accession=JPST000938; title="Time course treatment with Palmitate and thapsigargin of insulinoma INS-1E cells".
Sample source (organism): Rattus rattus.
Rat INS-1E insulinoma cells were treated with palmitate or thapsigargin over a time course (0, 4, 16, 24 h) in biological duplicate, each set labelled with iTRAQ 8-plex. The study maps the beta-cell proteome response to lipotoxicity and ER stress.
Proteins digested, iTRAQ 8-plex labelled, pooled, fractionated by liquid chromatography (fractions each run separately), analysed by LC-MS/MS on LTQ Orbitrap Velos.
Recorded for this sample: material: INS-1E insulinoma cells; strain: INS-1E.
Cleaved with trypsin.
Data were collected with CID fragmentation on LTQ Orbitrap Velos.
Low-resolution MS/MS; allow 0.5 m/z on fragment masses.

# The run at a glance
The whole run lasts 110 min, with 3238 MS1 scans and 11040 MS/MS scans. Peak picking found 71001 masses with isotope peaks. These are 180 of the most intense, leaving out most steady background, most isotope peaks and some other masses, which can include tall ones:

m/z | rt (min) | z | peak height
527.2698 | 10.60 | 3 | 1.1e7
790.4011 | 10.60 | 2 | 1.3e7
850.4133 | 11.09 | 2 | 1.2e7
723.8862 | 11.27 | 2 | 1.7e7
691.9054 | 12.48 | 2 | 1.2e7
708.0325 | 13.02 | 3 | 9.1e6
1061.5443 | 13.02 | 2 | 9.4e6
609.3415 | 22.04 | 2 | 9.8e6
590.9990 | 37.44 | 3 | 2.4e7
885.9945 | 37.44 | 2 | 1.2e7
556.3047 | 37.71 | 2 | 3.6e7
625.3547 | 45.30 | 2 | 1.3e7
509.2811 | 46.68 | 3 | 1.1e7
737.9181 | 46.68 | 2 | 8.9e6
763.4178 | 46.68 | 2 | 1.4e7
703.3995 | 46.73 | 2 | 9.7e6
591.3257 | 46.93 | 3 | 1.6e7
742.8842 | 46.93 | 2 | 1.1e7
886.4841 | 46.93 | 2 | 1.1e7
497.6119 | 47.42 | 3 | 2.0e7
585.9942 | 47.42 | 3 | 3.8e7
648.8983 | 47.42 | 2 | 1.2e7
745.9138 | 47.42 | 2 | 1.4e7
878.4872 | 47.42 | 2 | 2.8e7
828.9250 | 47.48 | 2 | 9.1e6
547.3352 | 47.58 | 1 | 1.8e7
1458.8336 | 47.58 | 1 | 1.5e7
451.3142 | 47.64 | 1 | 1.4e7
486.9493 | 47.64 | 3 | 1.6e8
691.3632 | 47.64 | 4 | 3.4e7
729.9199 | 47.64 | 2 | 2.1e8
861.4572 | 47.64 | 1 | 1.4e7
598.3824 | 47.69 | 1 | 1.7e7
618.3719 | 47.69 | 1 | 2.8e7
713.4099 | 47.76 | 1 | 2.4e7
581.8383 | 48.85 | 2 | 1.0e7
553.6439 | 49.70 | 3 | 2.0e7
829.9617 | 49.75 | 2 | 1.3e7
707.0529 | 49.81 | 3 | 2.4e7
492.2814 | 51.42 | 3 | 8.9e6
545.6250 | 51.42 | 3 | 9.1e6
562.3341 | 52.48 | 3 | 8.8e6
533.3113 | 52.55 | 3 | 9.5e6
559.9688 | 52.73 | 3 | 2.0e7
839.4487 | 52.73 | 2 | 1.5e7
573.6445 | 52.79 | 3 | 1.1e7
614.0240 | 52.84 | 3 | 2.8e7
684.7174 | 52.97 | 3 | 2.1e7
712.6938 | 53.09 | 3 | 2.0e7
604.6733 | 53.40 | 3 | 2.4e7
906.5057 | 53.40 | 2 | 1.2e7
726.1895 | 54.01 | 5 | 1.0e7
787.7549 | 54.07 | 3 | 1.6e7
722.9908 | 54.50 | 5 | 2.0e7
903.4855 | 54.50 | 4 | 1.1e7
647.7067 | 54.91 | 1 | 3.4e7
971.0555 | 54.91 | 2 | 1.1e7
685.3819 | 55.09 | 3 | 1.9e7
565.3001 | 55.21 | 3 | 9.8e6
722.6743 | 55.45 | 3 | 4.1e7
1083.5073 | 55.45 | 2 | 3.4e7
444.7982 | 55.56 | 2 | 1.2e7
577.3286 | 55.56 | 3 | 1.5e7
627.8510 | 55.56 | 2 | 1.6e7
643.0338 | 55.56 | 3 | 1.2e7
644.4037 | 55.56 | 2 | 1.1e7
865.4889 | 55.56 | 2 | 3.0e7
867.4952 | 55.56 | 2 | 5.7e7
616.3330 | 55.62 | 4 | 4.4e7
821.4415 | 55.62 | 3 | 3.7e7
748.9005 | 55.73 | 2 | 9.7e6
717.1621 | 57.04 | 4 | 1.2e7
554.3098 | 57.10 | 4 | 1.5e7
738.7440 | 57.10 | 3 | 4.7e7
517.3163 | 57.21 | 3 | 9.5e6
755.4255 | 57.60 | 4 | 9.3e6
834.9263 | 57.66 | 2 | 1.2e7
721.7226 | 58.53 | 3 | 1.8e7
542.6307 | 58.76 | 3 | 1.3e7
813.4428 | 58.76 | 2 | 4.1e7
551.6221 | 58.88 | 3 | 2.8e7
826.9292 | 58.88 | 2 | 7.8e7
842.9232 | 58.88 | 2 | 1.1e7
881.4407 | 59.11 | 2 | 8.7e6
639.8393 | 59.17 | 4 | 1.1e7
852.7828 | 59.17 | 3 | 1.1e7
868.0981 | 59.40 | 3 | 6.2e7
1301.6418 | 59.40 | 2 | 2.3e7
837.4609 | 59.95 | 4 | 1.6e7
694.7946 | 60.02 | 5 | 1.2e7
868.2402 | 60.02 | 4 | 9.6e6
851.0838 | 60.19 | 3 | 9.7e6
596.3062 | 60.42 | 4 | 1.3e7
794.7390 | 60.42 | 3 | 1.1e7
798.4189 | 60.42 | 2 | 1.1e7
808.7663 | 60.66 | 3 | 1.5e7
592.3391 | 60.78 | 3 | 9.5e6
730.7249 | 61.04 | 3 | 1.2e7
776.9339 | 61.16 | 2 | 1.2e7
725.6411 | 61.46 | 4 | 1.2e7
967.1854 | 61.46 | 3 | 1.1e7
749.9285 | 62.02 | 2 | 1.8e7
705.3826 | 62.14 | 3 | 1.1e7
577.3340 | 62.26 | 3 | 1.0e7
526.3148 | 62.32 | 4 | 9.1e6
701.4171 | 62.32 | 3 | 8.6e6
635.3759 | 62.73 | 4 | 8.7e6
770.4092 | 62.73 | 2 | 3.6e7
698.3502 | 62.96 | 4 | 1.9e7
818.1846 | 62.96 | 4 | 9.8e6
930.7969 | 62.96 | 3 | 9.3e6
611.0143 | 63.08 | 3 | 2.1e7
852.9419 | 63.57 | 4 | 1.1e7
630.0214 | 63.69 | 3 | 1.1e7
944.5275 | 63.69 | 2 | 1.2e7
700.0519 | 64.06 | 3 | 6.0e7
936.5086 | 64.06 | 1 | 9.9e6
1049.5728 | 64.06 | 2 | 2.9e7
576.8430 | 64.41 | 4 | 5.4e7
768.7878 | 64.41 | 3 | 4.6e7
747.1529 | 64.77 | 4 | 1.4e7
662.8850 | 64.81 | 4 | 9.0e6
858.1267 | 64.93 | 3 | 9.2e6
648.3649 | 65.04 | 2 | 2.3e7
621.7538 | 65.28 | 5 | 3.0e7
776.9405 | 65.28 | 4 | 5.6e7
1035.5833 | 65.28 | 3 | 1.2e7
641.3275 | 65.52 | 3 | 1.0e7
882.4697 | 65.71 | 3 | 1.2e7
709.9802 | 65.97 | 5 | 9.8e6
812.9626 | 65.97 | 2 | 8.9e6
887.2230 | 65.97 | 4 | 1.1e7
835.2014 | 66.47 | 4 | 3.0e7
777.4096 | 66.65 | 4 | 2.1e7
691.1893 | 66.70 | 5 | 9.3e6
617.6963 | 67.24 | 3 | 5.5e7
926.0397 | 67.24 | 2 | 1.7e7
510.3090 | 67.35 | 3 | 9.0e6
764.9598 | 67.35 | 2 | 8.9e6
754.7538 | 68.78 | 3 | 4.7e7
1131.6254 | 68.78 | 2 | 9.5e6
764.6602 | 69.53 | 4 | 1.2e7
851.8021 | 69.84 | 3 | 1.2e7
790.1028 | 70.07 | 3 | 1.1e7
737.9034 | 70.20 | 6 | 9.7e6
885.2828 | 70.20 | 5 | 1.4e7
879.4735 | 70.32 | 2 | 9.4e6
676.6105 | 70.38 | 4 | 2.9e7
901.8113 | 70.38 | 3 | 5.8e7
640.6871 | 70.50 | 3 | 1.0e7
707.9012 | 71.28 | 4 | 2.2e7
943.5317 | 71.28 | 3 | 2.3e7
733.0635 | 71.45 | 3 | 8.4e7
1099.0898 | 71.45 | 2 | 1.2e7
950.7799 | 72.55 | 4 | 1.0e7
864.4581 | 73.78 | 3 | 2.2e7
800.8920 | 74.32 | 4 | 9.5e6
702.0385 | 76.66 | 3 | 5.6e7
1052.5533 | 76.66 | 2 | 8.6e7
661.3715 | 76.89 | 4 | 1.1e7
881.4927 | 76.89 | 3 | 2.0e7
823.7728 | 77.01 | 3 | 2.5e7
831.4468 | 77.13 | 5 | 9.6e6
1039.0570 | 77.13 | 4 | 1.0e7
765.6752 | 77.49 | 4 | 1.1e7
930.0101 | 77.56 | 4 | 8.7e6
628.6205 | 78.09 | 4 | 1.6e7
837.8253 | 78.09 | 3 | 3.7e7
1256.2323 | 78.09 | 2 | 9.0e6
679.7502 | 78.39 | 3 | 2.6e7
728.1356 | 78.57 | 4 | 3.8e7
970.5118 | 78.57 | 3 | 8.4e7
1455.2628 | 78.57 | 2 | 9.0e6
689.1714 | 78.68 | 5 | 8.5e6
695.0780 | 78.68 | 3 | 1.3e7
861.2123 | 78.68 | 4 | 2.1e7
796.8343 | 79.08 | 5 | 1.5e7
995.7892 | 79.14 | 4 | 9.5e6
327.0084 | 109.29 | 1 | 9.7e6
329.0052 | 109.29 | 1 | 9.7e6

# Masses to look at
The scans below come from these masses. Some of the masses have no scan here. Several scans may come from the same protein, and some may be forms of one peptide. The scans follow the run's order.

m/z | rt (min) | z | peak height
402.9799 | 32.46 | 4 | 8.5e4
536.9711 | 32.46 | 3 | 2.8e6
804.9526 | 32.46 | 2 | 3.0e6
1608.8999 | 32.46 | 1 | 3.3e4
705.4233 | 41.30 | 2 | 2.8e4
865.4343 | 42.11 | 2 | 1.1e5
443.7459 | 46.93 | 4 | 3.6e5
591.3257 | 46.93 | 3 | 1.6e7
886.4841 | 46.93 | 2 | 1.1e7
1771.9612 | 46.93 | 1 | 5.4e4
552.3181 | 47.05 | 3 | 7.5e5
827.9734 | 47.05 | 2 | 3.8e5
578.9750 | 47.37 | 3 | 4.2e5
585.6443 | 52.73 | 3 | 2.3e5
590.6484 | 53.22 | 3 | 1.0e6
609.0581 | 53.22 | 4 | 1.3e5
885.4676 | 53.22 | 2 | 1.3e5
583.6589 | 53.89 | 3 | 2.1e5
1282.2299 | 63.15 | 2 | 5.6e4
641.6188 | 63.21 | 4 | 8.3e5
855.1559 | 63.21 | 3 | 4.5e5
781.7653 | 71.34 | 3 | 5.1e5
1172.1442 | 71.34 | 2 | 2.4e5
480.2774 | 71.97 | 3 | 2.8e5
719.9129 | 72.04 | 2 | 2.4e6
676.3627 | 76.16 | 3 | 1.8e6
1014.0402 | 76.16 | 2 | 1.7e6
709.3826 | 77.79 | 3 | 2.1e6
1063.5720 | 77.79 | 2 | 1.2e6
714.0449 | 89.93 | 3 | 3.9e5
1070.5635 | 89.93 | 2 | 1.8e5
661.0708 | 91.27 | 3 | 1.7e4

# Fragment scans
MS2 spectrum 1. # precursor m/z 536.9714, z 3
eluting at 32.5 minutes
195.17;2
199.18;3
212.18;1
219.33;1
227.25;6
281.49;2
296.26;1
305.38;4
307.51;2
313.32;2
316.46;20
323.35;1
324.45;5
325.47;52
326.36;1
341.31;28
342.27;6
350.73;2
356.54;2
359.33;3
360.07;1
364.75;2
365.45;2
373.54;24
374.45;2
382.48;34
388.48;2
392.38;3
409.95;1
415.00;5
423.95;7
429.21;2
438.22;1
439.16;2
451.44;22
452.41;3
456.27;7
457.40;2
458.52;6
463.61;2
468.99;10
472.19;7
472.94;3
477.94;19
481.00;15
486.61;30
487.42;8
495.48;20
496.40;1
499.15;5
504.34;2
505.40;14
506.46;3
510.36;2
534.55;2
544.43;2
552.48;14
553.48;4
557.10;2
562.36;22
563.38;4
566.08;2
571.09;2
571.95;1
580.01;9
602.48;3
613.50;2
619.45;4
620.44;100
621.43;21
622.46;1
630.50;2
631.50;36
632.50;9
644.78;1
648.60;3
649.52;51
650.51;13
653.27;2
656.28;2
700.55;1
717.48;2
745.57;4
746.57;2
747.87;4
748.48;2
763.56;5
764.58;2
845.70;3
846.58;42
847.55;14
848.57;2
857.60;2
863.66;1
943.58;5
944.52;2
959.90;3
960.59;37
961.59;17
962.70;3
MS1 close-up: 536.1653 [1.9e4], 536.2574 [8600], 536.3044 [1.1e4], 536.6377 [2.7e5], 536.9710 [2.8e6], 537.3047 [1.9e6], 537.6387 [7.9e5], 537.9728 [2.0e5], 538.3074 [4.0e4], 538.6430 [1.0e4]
Candidate: [+304.2054]-SLDPENPTK[+304.2054]
Estimated probability: 0.99
Peak assignments: y3²⁺ (325.47), b4²⁺ (359.33), y4-H2O²⁺ (373.54), y4²⁺ (382.48), b1 (392.38), b5²⁺ (423.95), y1 (451.44), y1 isotope (452.41), b6²⁺ (481.00), y6-H2O²⁺ (486.61), y6²⁺ (495.48), b2 (505.40), b2 isotope (506.46), y2 (552.48), y2 isotope (553.48), b8²⁺ (580.01), b3-H2O (602.48), b3 (620.44), b3 isotope (621.43), y3-H2O (631.50), y3 (649.52), y3 isotope (650.51), y4-H2O (745.57), y4-H2O isotope (746.57), y4 (763.56), y4 isotope (764.58), b5 (846.58), b5 isotope (847.55), b6-NH3 (943.58), b6-NH3 isotope (944.52), b6 (960.59), b6 isotope (961.59)

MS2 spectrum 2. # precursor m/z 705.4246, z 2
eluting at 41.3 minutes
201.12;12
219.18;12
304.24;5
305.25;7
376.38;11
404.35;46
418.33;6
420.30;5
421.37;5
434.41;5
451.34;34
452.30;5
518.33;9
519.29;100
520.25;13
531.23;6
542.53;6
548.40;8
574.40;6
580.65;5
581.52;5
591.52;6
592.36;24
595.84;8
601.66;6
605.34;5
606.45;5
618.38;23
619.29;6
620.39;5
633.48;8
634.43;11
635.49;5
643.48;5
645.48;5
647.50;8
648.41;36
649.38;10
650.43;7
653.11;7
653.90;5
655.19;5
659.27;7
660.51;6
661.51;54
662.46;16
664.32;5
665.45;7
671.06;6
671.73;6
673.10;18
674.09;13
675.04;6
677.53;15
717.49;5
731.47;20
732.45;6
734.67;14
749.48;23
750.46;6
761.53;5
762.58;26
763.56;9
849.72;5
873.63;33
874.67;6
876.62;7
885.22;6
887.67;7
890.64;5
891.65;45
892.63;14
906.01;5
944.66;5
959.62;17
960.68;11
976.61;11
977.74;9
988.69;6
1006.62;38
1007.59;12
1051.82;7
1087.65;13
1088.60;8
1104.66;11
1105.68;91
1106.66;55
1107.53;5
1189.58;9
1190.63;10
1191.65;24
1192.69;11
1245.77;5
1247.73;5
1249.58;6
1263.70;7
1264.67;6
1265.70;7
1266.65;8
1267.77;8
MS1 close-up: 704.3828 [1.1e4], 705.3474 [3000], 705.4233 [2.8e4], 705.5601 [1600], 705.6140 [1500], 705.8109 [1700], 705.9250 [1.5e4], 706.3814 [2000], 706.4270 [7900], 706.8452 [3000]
Candidate: [+304.2054]-VDETPLK[+304.2054]
Estimated probability: 0.95
Peak assignments: a1 (376.38), b1 (404.35), y1-NH3 (434.41), y1 (451.34), y1 isotope (452.30), b2 (519.29), b2 isotope (520.25), y3-H2O (643.48), b3 (648.41), b3 isotope (649.38), y3 (661.51), y3 isotope (662.46), b4-H2O (731.47), b4-H2O isotope (732.45), b4 (749.48), b4 isotope (750.46), y4 (762.58), y4 isotope (763.56), y5 (891.65), y5 isotope (892.63), b6 (959.62), b6 isotope (960.68), y6-H2O (988.69), y6 (1006.62), y6 isotope (1007.59)

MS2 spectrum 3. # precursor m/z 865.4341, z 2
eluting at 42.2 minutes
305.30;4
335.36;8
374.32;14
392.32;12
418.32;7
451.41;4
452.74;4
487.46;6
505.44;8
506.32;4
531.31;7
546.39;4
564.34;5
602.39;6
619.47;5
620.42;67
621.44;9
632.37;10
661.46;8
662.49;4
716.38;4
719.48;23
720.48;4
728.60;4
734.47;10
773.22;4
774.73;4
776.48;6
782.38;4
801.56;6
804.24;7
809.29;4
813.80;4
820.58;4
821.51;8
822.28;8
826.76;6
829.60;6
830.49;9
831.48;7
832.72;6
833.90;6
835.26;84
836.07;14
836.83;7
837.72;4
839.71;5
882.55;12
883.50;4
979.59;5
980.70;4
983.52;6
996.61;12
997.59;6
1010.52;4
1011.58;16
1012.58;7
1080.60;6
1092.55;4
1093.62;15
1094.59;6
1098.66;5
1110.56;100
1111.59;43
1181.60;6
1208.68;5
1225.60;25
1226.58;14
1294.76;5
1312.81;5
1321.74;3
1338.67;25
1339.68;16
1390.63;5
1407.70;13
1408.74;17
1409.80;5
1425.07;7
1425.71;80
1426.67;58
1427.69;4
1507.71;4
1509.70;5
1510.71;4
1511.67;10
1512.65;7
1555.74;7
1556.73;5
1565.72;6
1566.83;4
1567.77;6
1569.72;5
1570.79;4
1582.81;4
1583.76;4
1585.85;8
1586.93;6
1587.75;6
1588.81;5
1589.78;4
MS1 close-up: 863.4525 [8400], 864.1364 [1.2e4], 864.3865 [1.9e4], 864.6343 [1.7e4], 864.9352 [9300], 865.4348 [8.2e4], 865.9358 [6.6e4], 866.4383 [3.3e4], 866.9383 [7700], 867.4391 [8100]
Candidate: [+304.2054]-SLDNNYSTLNER
Estimated probability: 0.99
Peak assignments: b1 (392.32), y3 (418.32), b2-H2O (487.46), b2 (505.44), b2 isotope (506.32), y4 (531.31), b3-H2O (602.39), b3 (620.42), b3 isotope (621.44), y5 (632.37), b4-H2O (716.38), y6 (719.48), y6 isotope (720.48), b4 (734.47), a5 (820.58), b5-H2O (830.49), y7 (882.55), y7 isotope (883.50), y8-NH3 (979.59), y8-NH3 isotope (980.70), y8 (996.61), y8 isotope (997.59), b6 (1011.58), b6 isotope (1012.58), b7-H2O (1080.60), y9-H2O (1092.55), y9-NH3 (1093.62), y9-NH3 isotope (1094.59), b7 (1098.66), y9 (1110.56), y9 isotope (1111.59), b8-H2O (1181.60), y10-NH3 (1208.68), y10 (1225.60), y10 isotope (1226.58), b9-H2O (1294.76), b9 (1312.81), y11-NH3 (1321.74), y11 (1338.67), y11 isotope (1339.68), b10-H2O (1408.74), b11 (1555.74), b11 isotope (1556.73)

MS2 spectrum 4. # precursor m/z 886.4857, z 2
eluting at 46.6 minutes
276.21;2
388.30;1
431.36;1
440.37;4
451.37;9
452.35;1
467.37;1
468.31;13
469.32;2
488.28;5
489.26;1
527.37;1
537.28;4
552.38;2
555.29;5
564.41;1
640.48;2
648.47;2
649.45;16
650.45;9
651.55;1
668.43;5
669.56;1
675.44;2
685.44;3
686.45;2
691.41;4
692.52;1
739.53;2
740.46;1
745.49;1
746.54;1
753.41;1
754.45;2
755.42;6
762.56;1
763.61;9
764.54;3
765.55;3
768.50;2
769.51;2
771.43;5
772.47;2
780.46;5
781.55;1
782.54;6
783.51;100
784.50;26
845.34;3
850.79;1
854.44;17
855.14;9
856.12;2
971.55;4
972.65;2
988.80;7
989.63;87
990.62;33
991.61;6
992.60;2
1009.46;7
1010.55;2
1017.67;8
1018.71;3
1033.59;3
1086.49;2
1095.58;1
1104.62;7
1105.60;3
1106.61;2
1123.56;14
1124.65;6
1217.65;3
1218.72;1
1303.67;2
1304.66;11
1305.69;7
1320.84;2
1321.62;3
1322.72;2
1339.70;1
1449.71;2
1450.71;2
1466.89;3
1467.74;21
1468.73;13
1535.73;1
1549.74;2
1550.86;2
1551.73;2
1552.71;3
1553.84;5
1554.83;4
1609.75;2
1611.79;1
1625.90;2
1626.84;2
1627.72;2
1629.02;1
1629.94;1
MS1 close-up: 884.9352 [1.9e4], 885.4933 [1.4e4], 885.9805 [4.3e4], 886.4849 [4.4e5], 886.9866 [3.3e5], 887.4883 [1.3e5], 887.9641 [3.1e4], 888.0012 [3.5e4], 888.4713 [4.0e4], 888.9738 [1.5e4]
Compared with scan 1, this peptide measures about 163.06 Da heavier. Shared peaks include that scan's y1, y3 and y4. Shifted by that mass: that scan's b1 to 555.29 (b2 here), b2 to 668.43 (b3 here), b3 to 783.51 (b4 here), b5 to 1009.46 (b6 here), b6 to 1123.56 (b7 here).
Candidate: [+304.2054]-YSLDPENPTK[+304.2054]
Estimated probability: 0.99
Peak assignments: a1 (440.37), y1 (451.37), y1 isotope (452.35), b1 (468.31), b1 isotope (469.32), b2-H2O (537.28), b2 (555.29), a3 (640.48), y3 (649.45), b3 (668.43), b3 isotope (669.56), a4 (755.42), y4 (763.61), y4 isotope (764.54), b4-H2O (765.55), b4 (783.51), b4 isotope (784.50), y6-H2O (971.55), y6 (989.63), y6 isotope (990.62), b6 (1009.46), b6 isotope (1010.55), y7 (1104.62), b7 (1123.56), b7 isotope (1124.65), y8 (1217.65), y8 isotope (1218.72), b9-H2O (1303.67), y9 or b9-NH3 (1304.66), b9 (1321.62), b9 isotope (1322.72)

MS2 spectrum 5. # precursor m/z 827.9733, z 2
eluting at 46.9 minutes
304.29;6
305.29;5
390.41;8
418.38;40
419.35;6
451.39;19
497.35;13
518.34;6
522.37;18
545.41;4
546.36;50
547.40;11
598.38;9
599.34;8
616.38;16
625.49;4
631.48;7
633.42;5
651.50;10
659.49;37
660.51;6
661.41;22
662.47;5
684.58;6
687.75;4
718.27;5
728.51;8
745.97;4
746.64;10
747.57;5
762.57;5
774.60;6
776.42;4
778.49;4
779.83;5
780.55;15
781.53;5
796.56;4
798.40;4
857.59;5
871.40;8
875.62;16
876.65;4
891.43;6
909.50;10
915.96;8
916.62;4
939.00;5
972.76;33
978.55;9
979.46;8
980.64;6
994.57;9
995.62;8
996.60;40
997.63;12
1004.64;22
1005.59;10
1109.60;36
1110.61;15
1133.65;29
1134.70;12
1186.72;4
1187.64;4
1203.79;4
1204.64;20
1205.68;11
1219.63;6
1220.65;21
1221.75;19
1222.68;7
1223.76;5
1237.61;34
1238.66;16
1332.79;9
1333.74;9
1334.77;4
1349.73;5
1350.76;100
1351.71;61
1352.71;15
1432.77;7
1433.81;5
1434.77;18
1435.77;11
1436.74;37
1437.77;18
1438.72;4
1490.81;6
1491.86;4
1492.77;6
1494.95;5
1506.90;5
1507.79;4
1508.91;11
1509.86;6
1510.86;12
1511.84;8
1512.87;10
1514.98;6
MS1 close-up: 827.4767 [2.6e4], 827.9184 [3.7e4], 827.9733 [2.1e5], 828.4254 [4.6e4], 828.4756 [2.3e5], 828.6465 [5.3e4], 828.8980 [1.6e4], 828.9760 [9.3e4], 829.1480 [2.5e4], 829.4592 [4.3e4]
Candidate: [+304.2054]-LQLSEEEAK[+304.2054]
Estimated probability: 0.99
Peak assignments: a1 (390.41), b1 (418.38), b1 isotope (419.35), y1 (451.39), a2 (518.34), y2 (522.37), b2 (546.36), b2 isotope (547.40), a3 (631.48), y3-H2O (633.42), y3 (651.50), b3 (659.49), b3 isotope (660.51), b4-H2O (728.51), b4 (746.64), b4 isotope (747.57), y4-H2O (762.57), y4 (780.55), y4 isotope (781.53), b5-H2O (857.59), b5 (875.62), b5 isotope (876.65), y5-H2O (891.43), y5 (909.50), y6-H2O (978.55), y6 (996.60), y6 isotope (997.63), b6 (1004.64), b6 isotope (1005.59), y7 (1109.60), y7 isotope (1110.61), b7 (1133.65), b7 isotope (1134.70), b8-H2O (1186.72), b8 (1204.64), b8 isotope (1205.68), y8-H2O (1219.63), y8-NH3 (1220.65), y8-NH3 isotope (1221.75), y8 (1237.61), y8 isotope (1238.66)

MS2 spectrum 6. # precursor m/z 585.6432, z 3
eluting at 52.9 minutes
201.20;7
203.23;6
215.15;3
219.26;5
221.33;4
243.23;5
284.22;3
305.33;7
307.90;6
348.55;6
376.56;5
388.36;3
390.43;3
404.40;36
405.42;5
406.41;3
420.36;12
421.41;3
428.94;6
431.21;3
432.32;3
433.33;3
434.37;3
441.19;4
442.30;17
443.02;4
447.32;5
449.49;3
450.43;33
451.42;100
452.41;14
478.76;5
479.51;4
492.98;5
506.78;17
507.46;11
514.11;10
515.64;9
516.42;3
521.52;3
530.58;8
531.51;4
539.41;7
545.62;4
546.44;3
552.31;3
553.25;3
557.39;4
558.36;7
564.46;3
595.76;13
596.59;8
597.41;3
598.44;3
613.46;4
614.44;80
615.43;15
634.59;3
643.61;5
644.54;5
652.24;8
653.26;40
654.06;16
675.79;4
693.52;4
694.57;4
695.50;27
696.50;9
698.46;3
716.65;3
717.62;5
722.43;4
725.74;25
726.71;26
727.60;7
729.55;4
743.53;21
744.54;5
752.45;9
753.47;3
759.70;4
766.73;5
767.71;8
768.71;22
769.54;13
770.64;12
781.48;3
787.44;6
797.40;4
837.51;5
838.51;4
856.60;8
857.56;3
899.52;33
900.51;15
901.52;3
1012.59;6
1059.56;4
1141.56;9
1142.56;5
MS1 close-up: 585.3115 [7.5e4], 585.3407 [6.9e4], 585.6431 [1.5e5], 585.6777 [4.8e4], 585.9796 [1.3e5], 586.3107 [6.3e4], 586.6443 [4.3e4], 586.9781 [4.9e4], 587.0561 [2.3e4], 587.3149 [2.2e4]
Candidate: [+304.2054]-DFQGM[+15.9949]LEYK[+304.2054]
Estimated probability: 0.99
Peak assignments: b1 (420.36), b1 isotope (421.41), y4²⁺ (428.94), b5²⁺ (450.43), y1 (451.42), y1 isotope (452.41), b6²⁺ (506.78), a2 (539.41), y2 (614.44), y2 isotope (615.43), b8²⁺ (653.26), b3 (695.50), b3 isotope (696.50), y3 (743.53), y3 isotope (744.54), b4 (752.45), b4 isotope (753.47), y4 (856.60), y4 isotope (857.56), b5 (899.52), b5 isotope (900.51), b6 (1012.59), b7 (1141.56), b7 isotope (1142.56)

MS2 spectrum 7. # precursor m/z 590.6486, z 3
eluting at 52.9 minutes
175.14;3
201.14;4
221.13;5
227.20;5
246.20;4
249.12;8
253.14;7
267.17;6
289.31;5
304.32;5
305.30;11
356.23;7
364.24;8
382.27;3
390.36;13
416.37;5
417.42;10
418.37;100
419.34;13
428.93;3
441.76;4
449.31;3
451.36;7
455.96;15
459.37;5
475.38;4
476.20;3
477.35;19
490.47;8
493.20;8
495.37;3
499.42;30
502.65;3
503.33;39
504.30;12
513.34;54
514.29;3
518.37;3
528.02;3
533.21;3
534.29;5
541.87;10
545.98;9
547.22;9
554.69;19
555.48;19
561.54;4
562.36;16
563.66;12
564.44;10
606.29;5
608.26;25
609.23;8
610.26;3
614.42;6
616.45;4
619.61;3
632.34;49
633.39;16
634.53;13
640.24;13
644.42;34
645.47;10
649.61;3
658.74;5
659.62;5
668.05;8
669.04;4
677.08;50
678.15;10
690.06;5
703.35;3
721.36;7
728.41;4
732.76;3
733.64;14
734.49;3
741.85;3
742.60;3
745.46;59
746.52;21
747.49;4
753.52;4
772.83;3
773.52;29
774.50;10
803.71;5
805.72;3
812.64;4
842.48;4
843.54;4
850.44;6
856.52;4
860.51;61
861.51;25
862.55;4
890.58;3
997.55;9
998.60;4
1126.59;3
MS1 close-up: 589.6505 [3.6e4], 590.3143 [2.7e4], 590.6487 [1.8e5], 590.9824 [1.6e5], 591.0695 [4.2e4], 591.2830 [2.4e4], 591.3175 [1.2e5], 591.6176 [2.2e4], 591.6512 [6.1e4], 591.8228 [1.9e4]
Candidate: [+304.2054]-IPEEHDLESQIR
Estimated probability: 0.99
Peak assignments: y1 (175.14), a1 (390.36), y3 (416.37), b1 (418.37), b1 isotope (419.34), b5²⁺ (455.96), y8-H2O²⁺ (490.47), y8²⁺ (499.42), y4 (503.33), y4 isotope (504.30), b6²⁺ (513.34), y9²⁺ (563.66), a3 (616.45), y5 (632.34), y5 isotope (633.39), b3 (644.42), b3 isotope (645.47), y11-H2O²⁺ (668.05), y11²⁺ (677.08), y6 (745.46), y6 isotope (746.52), b4 (773.52), b4 isotope (774.50), y7 (860.51), y7 isotope (861.51), y8 (997.55), y8 isotope (998.60), y9 (1126.59)

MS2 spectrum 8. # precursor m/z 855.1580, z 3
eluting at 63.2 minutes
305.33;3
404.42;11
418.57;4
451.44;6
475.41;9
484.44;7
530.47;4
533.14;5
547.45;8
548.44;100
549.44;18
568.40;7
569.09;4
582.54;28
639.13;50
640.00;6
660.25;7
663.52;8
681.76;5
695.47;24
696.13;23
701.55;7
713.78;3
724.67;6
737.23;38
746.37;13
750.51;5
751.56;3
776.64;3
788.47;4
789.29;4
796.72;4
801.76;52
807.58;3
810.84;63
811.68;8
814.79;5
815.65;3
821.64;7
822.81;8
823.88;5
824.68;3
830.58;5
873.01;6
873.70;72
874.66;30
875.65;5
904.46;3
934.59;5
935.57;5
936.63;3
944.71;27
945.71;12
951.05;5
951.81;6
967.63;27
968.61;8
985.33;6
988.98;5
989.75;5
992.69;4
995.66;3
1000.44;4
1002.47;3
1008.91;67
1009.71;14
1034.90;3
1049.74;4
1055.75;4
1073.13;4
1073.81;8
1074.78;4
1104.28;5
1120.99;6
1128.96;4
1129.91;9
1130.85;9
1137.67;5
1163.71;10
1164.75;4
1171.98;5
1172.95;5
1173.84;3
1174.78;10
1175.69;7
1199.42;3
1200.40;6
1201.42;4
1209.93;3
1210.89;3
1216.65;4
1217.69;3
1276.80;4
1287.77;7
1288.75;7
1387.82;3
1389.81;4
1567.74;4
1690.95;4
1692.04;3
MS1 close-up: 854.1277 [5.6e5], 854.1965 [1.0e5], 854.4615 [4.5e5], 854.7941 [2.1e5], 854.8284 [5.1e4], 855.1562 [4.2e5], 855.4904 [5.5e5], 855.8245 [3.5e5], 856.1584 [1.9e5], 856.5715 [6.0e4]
Candidate: [+304.2054]-VAPEEHPVLLTEAPLN[+0.9840]PK[+304.2054]
Estimated probability: 0.99
Peak assignments: b1 (404.42), y1 (451.44), b2 (475.41), y2-H2O (530.47), y2 (548.44), y2 isotope (549.44), b8²⁺ (582.54), b9²⁺ (639.13), y3 (663.52), b10²⁺ (695.47), b4 (701.55), b11-H2O²⁺ (737.23), b11²⁺ (746.37), y11²⁺ (750.51), y4 (776.64), b12-H2O²⁺ (801.76), b12²⁺ (810.84), b5 (830.58), y5 (873.70), y5 isotope (874.66), y6 (944.71), y6 isotope (945.71), b6 (967.63), b6 isotope (968.61), b16²⁺ (1008.91), y7-H2O (1055.75), y7 (1073.81), y7 isotope (1074.78), b8 (1163.71), b8 isotope (1164.75), y8 (1174.78), y8 isotope (1175.69), b9 (1276.80), y9 (1287.77), y9 isotope (1288.75), b10 (1389.81), b13 (1690.95), b13 isotope (1692.04)

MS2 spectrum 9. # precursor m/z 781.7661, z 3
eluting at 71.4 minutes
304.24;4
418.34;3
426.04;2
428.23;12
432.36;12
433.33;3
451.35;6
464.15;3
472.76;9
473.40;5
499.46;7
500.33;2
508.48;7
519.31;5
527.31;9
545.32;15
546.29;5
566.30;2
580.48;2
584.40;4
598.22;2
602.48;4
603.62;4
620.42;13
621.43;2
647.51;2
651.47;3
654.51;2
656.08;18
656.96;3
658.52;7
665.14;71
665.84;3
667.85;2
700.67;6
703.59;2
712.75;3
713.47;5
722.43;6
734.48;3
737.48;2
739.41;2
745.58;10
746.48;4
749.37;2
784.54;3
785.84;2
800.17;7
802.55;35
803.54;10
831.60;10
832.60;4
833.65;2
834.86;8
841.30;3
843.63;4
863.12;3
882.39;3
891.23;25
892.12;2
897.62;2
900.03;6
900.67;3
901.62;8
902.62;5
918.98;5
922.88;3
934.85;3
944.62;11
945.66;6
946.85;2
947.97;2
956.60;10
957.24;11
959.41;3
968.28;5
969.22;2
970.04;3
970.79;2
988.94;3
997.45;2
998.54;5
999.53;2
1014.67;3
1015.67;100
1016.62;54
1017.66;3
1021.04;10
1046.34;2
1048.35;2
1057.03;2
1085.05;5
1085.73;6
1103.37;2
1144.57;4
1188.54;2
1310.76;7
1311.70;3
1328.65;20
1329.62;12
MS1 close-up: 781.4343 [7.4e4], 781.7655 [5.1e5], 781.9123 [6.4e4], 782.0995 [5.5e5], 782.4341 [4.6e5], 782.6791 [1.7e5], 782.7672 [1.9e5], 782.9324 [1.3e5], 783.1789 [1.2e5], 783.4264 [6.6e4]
Candidate: [+304.2054]-TLTPNLAPSQDVGSLLQER
Estimated probability: 0.99
Peak assignments: y2 (304.24), y3 (432.36), y3 isotope (433.33), y4-H2O (527.31), y4 (545.32), y4 isotope (546.29), b3-H2O (602.48), b3 (620.42), b3 isotope (621.43), y5 (658.52), y12²⁺ (665.14), y6 (745.58), y6 isotope (746.48), y7-H2O (784.54), y7 (802.55), y7 isotope (803.54), b5 (831.60), b5 isotope (832.60), b15-H2O²⁺ (891.23), y8 (901.62), y8 isotope (902.62), b6 (944.62), b6 isotope (945.66), b16²⁺ (956.60), b7 (1015.67), b17²⁺ (1021.04), y12 (1328.65), y12 isotope (1329.62)

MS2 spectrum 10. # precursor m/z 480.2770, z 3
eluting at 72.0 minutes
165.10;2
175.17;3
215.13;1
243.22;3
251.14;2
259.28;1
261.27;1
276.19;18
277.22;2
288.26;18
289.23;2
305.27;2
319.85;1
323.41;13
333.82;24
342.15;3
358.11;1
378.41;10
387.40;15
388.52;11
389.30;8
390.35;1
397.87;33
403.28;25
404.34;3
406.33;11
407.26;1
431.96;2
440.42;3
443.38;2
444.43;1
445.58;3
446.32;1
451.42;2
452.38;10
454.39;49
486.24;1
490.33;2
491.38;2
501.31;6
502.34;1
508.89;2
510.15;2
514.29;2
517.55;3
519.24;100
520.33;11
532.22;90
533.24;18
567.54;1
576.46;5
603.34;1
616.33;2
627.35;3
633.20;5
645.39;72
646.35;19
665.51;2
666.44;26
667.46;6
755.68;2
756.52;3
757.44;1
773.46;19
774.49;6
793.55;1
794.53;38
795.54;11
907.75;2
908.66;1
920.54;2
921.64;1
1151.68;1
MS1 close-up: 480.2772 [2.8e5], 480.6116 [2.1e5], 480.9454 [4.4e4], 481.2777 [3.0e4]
Candidate: [+304.2054]-TLFQLEDLR
Estimated probability: 0.99
Peak assignments: y1 (175.17), y2 (288.26), y5²⁺ (323.41), b3²⁺ (333.82), y6-H2O²⁺ or a1 (378.41), y6²⁺ (387.40), b4²⁺ (397.87), y3 (403.28), y3 isotope (404.34), b1 (406.33), b1 isotope (407.26), b5²⁺ (454.39), b2-H2O (501.31), b2-H2O isotope (502.34), y4-H2O (514.29), y8²⁺ (517.55), b6²⁺ or b2 (519.24), y4 (532.22), y4 isotope (533.24), b7²⁺ (576.46), y5-H2O (627.35), b8²⁺ (633.20), y5 (645.39), y5 isotope (646.35), b3 (666.44), b3 isotope (667.46), y6-NH3 (756.52), y6-NH3 isotope (757.44), y6 (773.46), y6 isotope (774.49), b4 (794.53), b4 isotope (795.54), b5 (907.75), b5 isotope (908.66), y7 (920.54), y7 isotope (921.64), b7 (1151.68)

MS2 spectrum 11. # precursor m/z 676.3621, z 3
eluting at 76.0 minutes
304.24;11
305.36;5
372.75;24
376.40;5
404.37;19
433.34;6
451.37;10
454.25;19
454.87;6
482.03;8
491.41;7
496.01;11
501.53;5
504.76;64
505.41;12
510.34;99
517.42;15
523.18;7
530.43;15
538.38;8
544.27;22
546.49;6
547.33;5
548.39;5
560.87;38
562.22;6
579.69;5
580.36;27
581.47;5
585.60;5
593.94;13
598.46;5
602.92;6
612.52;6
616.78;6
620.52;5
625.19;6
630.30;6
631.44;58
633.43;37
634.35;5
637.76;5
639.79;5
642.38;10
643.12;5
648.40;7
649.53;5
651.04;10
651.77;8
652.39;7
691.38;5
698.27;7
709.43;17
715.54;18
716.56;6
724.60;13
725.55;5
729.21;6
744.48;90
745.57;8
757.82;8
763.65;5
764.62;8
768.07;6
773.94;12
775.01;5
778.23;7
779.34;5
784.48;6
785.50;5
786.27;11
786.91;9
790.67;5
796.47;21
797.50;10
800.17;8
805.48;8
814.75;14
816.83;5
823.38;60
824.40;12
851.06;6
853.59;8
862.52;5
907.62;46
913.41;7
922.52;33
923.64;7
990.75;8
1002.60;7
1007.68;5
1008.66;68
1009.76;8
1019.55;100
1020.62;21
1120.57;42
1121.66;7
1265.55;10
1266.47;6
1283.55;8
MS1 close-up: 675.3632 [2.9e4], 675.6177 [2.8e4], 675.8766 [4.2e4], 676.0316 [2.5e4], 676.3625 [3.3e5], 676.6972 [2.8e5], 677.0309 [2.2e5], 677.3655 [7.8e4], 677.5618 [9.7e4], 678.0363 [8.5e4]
Candidate: [+304.2054]-VLNLYTPVNEFEER
Estimated probability: 0.99
Peak assignments: y2 (304.24), a1 (376.40), b1 (404.37), y3 (433.34), y8²⁺ (510.34), b2 (517.42), y9²⁺ (560.87), y4 (580.36), y4 isotope (581.47), b8-H2O²⁺ (593.94), b8²⁺ (602.92), b3 (631.44), y10-H2O²⁺ (633.43), y10²⁺ (642.38), b9-H2O²⁺ (651.04), y5-H2O (691.38), y5 (709.43), b10-H2O²⁺ (715.54), b10²⁺ (724.60), b4 (744.48), b4 isotope (745.57), y6 (823.38), y6 isotope (824.40), b12-H2O²⁺ (853.59), b12²⁺ (862.52), b5 (907.62), y7 (922.52), y7 isotope (923.64), b6 (1008.66), b6 isotope (1009.76), y8 (1019.55), y8 isotope (1020.62), y9 (1120.57), y9 isotope (1121.66), y10 (1283.55)

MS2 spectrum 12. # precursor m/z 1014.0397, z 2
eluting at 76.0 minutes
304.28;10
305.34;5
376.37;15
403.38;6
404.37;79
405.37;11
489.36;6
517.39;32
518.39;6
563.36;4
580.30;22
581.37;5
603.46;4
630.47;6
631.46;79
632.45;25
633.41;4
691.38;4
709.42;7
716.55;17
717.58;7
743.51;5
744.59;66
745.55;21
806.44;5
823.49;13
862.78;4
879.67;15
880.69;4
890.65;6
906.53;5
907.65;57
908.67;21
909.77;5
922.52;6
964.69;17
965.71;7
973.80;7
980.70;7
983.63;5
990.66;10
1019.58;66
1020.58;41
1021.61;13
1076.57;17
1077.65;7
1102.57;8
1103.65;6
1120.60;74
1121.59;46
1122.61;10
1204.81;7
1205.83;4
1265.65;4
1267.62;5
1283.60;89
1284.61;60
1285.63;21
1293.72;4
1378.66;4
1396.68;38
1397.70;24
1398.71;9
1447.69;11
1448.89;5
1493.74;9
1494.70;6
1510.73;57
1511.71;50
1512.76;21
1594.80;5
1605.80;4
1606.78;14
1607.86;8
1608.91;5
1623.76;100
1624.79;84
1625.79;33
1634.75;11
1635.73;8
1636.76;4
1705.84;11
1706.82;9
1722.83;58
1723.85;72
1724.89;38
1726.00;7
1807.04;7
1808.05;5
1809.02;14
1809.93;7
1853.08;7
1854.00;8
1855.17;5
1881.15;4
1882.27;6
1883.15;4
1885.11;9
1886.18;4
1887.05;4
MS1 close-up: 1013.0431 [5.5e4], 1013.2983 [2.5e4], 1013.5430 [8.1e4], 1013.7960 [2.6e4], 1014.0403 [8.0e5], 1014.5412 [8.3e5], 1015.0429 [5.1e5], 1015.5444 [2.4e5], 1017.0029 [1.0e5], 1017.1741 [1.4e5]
Same neutral mass as scan 11, in a different charge state and at about the same time. The peaks in common include scan 11's y2, y4, y5, y6, y7, y8, y9 and y10.
Candidate: [+304.2054]-VLNLYTPVNEFEER
Estimated probability: 0.99
Peak assignments: y2 (304.28), a1 (376.37), b1 (404.37), b1 isotope (405.37), a2 (489.36), b2 (517.39), b2 isotope (518.39), y4-NH3 (563.36), y4 (580.30), y4 isotope (581.37), a3 (603.46), b3 (631.46), b3 isotope (632.45), y5-H2O (691.38), y5 (709.42), a4 (716.55), b4 (744.59), b4 isotope (745.55), y6-NH3 (806.44), y6 (823.49), a5 (879.67), b5-NH3 (890.65), b5 (907.65), b5 isotope (908.67), y7 (922.52), a6 (980.70), b6-H2O (990.66), y8 (1019.58), y8 isotope (1020.58), y9-H2O (1102.57), y9-H2O isotope (1103.65), y9 (1120.60), y9 isotope (1121.59), b8 (1204.81), b8 isotope (1205.83), y10-H2O (1265.65), y10 (1283.60), y10 isotope (1284.61), y11-H2O (1378.66), y11 (1396.68), y11 isotope (1397.70), b10 (1447.69), y12-NH3 (1493.74), y12-NH3 isotope (1494.70), y12 (1510.73), y12 isotope (1511.71), b11 (1594.80), y13-H2O (1605.80), y13-NH3 (1606.78), y13-NH3 isotope (1607.86), y13 (1623.76), y13 isotope (1624.79), b12-H2O (1705.84), b12-H2O isotope (1706.82), b12 (1723.85), b12 isotope (1724.89), b13 (1853.08), b13 isotope (1854.00)

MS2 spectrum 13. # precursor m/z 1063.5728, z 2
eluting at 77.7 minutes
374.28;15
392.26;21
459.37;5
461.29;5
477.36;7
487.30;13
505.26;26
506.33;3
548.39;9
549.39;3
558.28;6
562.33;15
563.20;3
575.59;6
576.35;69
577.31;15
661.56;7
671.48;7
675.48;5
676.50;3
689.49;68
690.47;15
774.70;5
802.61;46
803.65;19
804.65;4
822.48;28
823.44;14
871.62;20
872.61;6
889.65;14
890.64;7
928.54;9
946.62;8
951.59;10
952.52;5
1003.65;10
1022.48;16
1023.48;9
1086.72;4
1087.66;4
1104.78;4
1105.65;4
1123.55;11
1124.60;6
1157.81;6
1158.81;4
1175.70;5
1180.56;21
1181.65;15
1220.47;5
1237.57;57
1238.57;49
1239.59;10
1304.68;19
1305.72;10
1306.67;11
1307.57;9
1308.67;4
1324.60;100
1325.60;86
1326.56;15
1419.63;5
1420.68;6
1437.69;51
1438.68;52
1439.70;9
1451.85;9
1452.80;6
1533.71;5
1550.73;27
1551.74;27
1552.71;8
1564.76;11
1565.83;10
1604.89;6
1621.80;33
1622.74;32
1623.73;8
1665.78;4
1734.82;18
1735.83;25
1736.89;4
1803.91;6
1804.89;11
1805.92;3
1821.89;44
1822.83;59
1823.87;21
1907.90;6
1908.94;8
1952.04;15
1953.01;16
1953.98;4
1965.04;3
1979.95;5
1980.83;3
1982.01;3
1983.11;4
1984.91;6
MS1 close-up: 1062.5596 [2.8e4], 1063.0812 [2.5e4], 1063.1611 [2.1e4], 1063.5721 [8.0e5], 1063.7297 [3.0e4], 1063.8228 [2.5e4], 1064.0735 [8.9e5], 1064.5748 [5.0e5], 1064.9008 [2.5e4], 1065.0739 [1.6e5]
Candidate: [+304.2054]-SLALLSGGTAEFITGNDR
Estimated probability: 0.99
Peak assignments: b1 (392.26), y4 (461.29), a2 (477.36), b2-H2O (487.30), b2 (505.26), b2 isotope (506.33), a3 (548.39), b3-H2O (558.28), y5 (562.33), y5 isotope (563.20), b3 (576.35), b3 isotope (577.31), a4 (661.56), b4-H2O (671.48), y6 (675.48), b4 (689.49), b4 isotope (690.47), b5 (802.61), b5 isotope (803.65), y7 (822.48), y7 isotope (823.44), b6-H2O (871.62), b6-H2O isotope (872.61), b6 (889.65), b6 isotope (890.64), b7-H2O (928.54), b7 (946.62), y8 (951.59), y8 isotope (952.52), b8 (1003.65), y9 (1022.48), y9 isotope (1023.48), b9-H2O (1086.72), b9-NH3 (1087.66), b9 (1104.78), y10-H2O (1105.65), y10 (1123.55), y10 isotope (1124.60), b10-H2O (1157.81), b10-H2O isotope (1158.81), b10 (1175.70), y11 (1180.56), y11 isotope (1181.65), y12-NH3 (1220.47), y12 (1237.57), y12 isotope (1238.57), b11 (1304.68), b11 isotope (1305.72), y13-H2O (1306.67), y13 (1324.60), y13 isotope (1325.60), y14-H2O (1419.63), y14-NH3 (1420.68), y14 (1437.69), y14 isotope (1438.68), b12 (1451.85), b12 isotope (1452.80), y15-NH3 (1533.71), y15 (1550.73), y15 isotope (1551.74), b13 (1564.76), b13 isotope (1565.83), y16 (1621.80), y16 isotope (1622.74), b14 (1665.78), y17 (1734.82), b17 (1952.04), b17 isotope (1953.01)

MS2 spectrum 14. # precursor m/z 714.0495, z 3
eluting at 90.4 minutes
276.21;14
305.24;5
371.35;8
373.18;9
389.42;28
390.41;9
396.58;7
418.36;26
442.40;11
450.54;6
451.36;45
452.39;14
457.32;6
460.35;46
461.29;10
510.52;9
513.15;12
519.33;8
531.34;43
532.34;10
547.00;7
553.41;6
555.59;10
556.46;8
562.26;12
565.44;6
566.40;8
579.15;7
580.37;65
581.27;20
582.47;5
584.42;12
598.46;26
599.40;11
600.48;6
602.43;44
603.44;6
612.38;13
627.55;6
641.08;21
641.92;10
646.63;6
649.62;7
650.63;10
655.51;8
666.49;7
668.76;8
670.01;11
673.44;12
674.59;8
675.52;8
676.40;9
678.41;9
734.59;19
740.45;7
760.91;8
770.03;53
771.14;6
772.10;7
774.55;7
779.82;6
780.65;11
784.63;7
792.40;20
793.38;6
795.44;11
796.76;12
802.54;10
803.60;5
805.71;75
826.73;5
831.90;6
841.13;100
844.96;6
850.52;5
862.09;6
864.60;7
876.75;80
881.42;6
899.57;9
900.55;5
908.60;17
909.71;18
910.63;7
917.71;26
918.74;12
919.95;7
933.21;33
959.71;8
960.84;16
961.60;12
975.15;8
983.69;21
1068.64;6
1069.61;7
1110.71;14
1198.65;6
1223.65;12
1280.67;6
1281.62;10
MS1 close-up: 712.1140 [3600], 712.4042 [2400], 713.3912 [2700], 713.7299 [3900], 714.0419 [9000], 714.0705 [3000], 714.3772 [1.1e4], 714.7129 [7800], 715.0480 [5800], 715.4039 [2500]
Candidate: [+304.2054]-LTSSVSC[+57.0215]ALDEAAAALTR
Estimated probability: 0.90
Peak assignments: y2 (276.21), y3-H2O (371.35), y3 (389.42), y3 isotope (390.41), b1 (418.36), y4 (460.35), y4 isotope (461.29), b2 (519.33), y5 (531.34), y5 isotope (532.34), y6-H2O (584.42), y6 (602.43), b9²⁺ (612.38), y7-H2O (655.51), b10²⁺ (670.01), y7 (673.44), b11²⁺ (734.59), b12-H2O²⁺ (760.91), b12²⁺ (770.03), b5-H2O (774.55), b5 (792.40), b5 isotope (793.38), y8 (802.54), y8 isotope (803.60), b13²⁺ (805.71), b14²⁺ (841.13), y17²⁺ (862.09), b15²⁺ (876.75), b16²⁺ (933.21), b17²⁺ (983.69), b8 (1110.71), b9 (1223.65)

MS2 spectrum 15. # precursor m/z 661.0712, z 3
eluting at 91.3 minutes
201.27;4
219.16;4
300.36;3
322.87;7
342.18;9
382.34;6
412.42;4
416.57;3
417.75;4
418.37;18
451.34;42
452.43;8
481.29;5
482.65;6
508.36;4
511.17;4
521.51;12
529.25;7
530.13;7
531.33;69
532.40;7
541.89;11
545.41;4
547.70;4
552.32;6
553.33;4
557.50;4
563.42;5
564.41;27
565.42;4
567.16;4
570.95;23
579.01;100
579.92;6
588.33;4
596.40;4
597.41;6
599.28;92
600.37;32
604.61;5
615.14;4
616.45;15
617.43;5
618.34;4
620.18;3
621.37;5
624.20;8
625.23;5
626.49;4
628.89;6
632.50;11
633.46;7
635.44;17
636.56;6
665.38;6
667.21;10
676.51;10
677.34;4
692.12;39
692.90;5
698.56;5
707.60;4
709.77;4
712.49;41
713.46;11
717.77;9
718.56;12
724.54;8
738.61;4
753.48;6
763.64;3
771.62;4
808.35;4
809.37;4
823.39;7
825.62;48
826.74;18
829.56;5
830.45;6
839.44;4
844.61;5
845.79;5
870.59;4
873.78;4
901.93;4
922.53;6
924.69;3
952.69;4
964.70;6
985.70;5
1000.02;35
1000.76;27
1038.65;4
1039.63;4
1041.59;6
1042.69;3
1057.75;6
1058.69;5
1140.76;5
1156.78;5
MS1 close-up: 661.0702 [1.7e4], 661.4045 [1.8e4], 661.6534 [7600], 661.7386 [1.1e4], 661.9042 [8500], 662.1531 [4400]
Candidate: [+304.2054]-LLLADLGGT[-18.0106]ELLTPLR
Estimated probability: 0.65
Alternatives: [+304.2054]-LLLADLGGTE[-18.0106]LLTPLR (0.25)
Localization is not certain.
Peak assignments for the leading candidate: b1 (418.37), b2 (531.33), b2 isotope (532.40), b9²⁺ (570.95), y5 (599.28), y5 isotope (600.37), a3 (616.45), b10²⁺ (635.44), b11²⁺ (692.12), y6 (712.49), y6 isotope (713.46), b5 (830.45), y8 (924.69), b7 (1000.76), y10 (1038.65), b8 (1057.75), b8 isotope (1058.69), b9 (1140.76)

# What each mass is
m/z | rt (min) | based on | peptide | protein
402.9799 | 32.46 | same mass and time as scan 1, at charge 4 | [+304.2054]-SLDPENPTK[+304.2054] | Rpl17
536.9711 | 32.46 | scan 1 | [+304.2054]-SLDPENPTK[+304.2054] | Rpl17
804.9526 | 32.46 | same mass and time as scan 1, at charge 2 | [+304.2054]-SLDPENPTK[+304.2054] | Rpl17
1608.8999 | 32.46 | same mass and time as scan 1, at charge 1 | [+304.2054]-SLDPENPTK[+304.2054] | Rpl17
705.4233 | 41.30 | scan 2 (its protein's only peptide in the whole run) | [+304.2054]-VDETPLK[+304.2054] | Bod1l1 (rests on one peptide)
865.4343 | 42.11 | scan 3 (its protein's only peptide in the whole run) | [+304.2054]-SLDNNYSTLNER | Ctnnd1 (rests on one peptide)
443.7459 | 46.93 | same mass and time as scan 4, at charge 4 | [+304.2054]-YSLDPENPTK[+304.2054] | Rpl17
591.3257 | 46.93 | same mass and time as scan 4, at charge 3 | [+304.2054]-YSLDPENPTK[+304.2054] | Rpl17
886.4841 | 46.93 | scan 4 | [+304.2054]-YSLDPENPTK[+304.2054] | Rpl17
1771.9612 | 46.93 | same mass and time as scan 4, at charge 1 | [+304.2054]-YSLDPENPTK[+304.2054] | Rpl17
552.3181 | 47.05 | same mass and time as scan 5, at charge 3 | [+304.2054]-LQLSEEEAK[+304.2054] | Myo5a
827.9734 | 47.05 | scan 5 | [+304.2054]-LQLSEEEAK[+304.2054] | Myo5a
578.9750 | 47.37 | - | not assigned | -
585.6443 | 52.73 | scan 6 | [+304.2054]-DFQGM[+15.9949]LEYK[+304.2054] | Myo5a
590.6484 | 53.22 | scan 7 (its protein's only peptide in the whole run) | [+304.2054]-IPEEHDLESQIR | Rptor (rests on one peptide)
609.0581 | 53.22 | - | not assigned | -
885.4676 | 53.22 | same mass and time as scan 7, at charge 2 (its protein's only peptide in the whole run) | [+304.2054]-IPEEHDLESQIR | Rptor (rests on one peptide)
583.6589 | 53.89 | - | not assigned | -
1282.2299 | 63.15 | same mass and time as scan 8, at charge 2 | [+304.2054]-VAPEEHPVLLTEAPLN[+0.9840]PK[+304.2054] | Actg1 (or a close relative)
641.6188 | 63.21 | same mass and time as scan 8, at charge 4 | [+304.2054]-VAPEEHPVLLTEAPLN[+0.9840]PK[+304.2054] | Actg1 (or a close relative)
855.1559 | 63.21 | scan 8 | [+304.2054]-VAPEEHPVLLTEAPLN[+0.9840]PK[+304.2054] | Actg1 (or a close relative)
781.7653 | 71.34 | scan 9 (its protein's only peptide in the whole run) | [+304.2054]-TLTPNLAPSQDVGSLLQER | Prr14 (rests on one peptide)
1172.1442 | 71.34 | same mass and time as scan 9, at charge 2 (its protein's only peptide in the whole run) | [+304.2054]-TLTPNLAPSQDVGSLLQER | Prr14 (rests on one peptide)
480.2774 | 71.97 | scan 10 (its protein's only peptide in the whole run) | [+304.2054]-TLFQLEDLR | Myo1b (rests on one peptide)
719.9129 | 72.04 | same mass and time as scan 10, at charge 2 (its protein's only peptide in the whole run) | [+304.2054]-TLFQLEDLR | Myo1b (rests on one peptide)
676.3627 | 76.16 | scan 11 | [+304.2054]-VLNLYTPVNEFEER | Myo5a
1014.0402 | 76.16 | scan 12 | [+304.2054]-VLNLYTPVNEFEER | Myo5a
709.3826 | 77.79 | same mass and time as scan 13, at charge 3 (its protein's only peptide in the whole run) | [+304.2054]-SLALLSGGTAEFITGNDR | Vwa5al1 (rests on one peptide)
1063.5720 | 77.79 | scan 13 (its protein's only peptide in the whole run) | [+304.2054]-SLALLSGGTAEFITGNDR | Vwa5al1 (rests on one peptide)
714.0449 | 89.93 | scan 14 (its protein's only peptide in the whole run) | [+304.2054]-LTSSVSC[+57.0215]ALDEAAAALTR | Ankhd1 (rests on one peptide)
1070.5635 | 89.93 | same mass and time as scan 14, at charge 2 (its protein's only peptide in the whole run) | [+304.2054]-LTSSVSC[+57.0215]ALDEAAAALTR | Ankhd1 (rests on one peptide)
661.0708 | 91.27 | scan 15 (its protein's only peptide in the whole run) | [+304.2054]-LLLADLGGT[-18.0106]ELLTPLR (site uncertain) | Vwa5al1 (rests on one peptide)

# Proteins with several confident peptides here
- Scans 1 and 4: 2 peptides of Large ribosomal subunit protein uL22 (Rpl17, P24049, Rattus norvegicus). These scans cover residues 4-13 of its 184 residues.
- Scans 5, 6, 11 and 12: 3 peptides of Unconventional myosin-Va (Myo5a, Q9QYF3, Rattus norvegicus). These scans cover residues 971-979, 1445-1453 and 1755-1768 of its 1828 residues.
- Scans 13 and 15: 2 peptides of von Willebrand factor A domain-containing protein 5A (Vwa5al1, D4A1U8, Rattus norvegicus). These scans cover residues 476-491 and 549-566 of its 915 residues.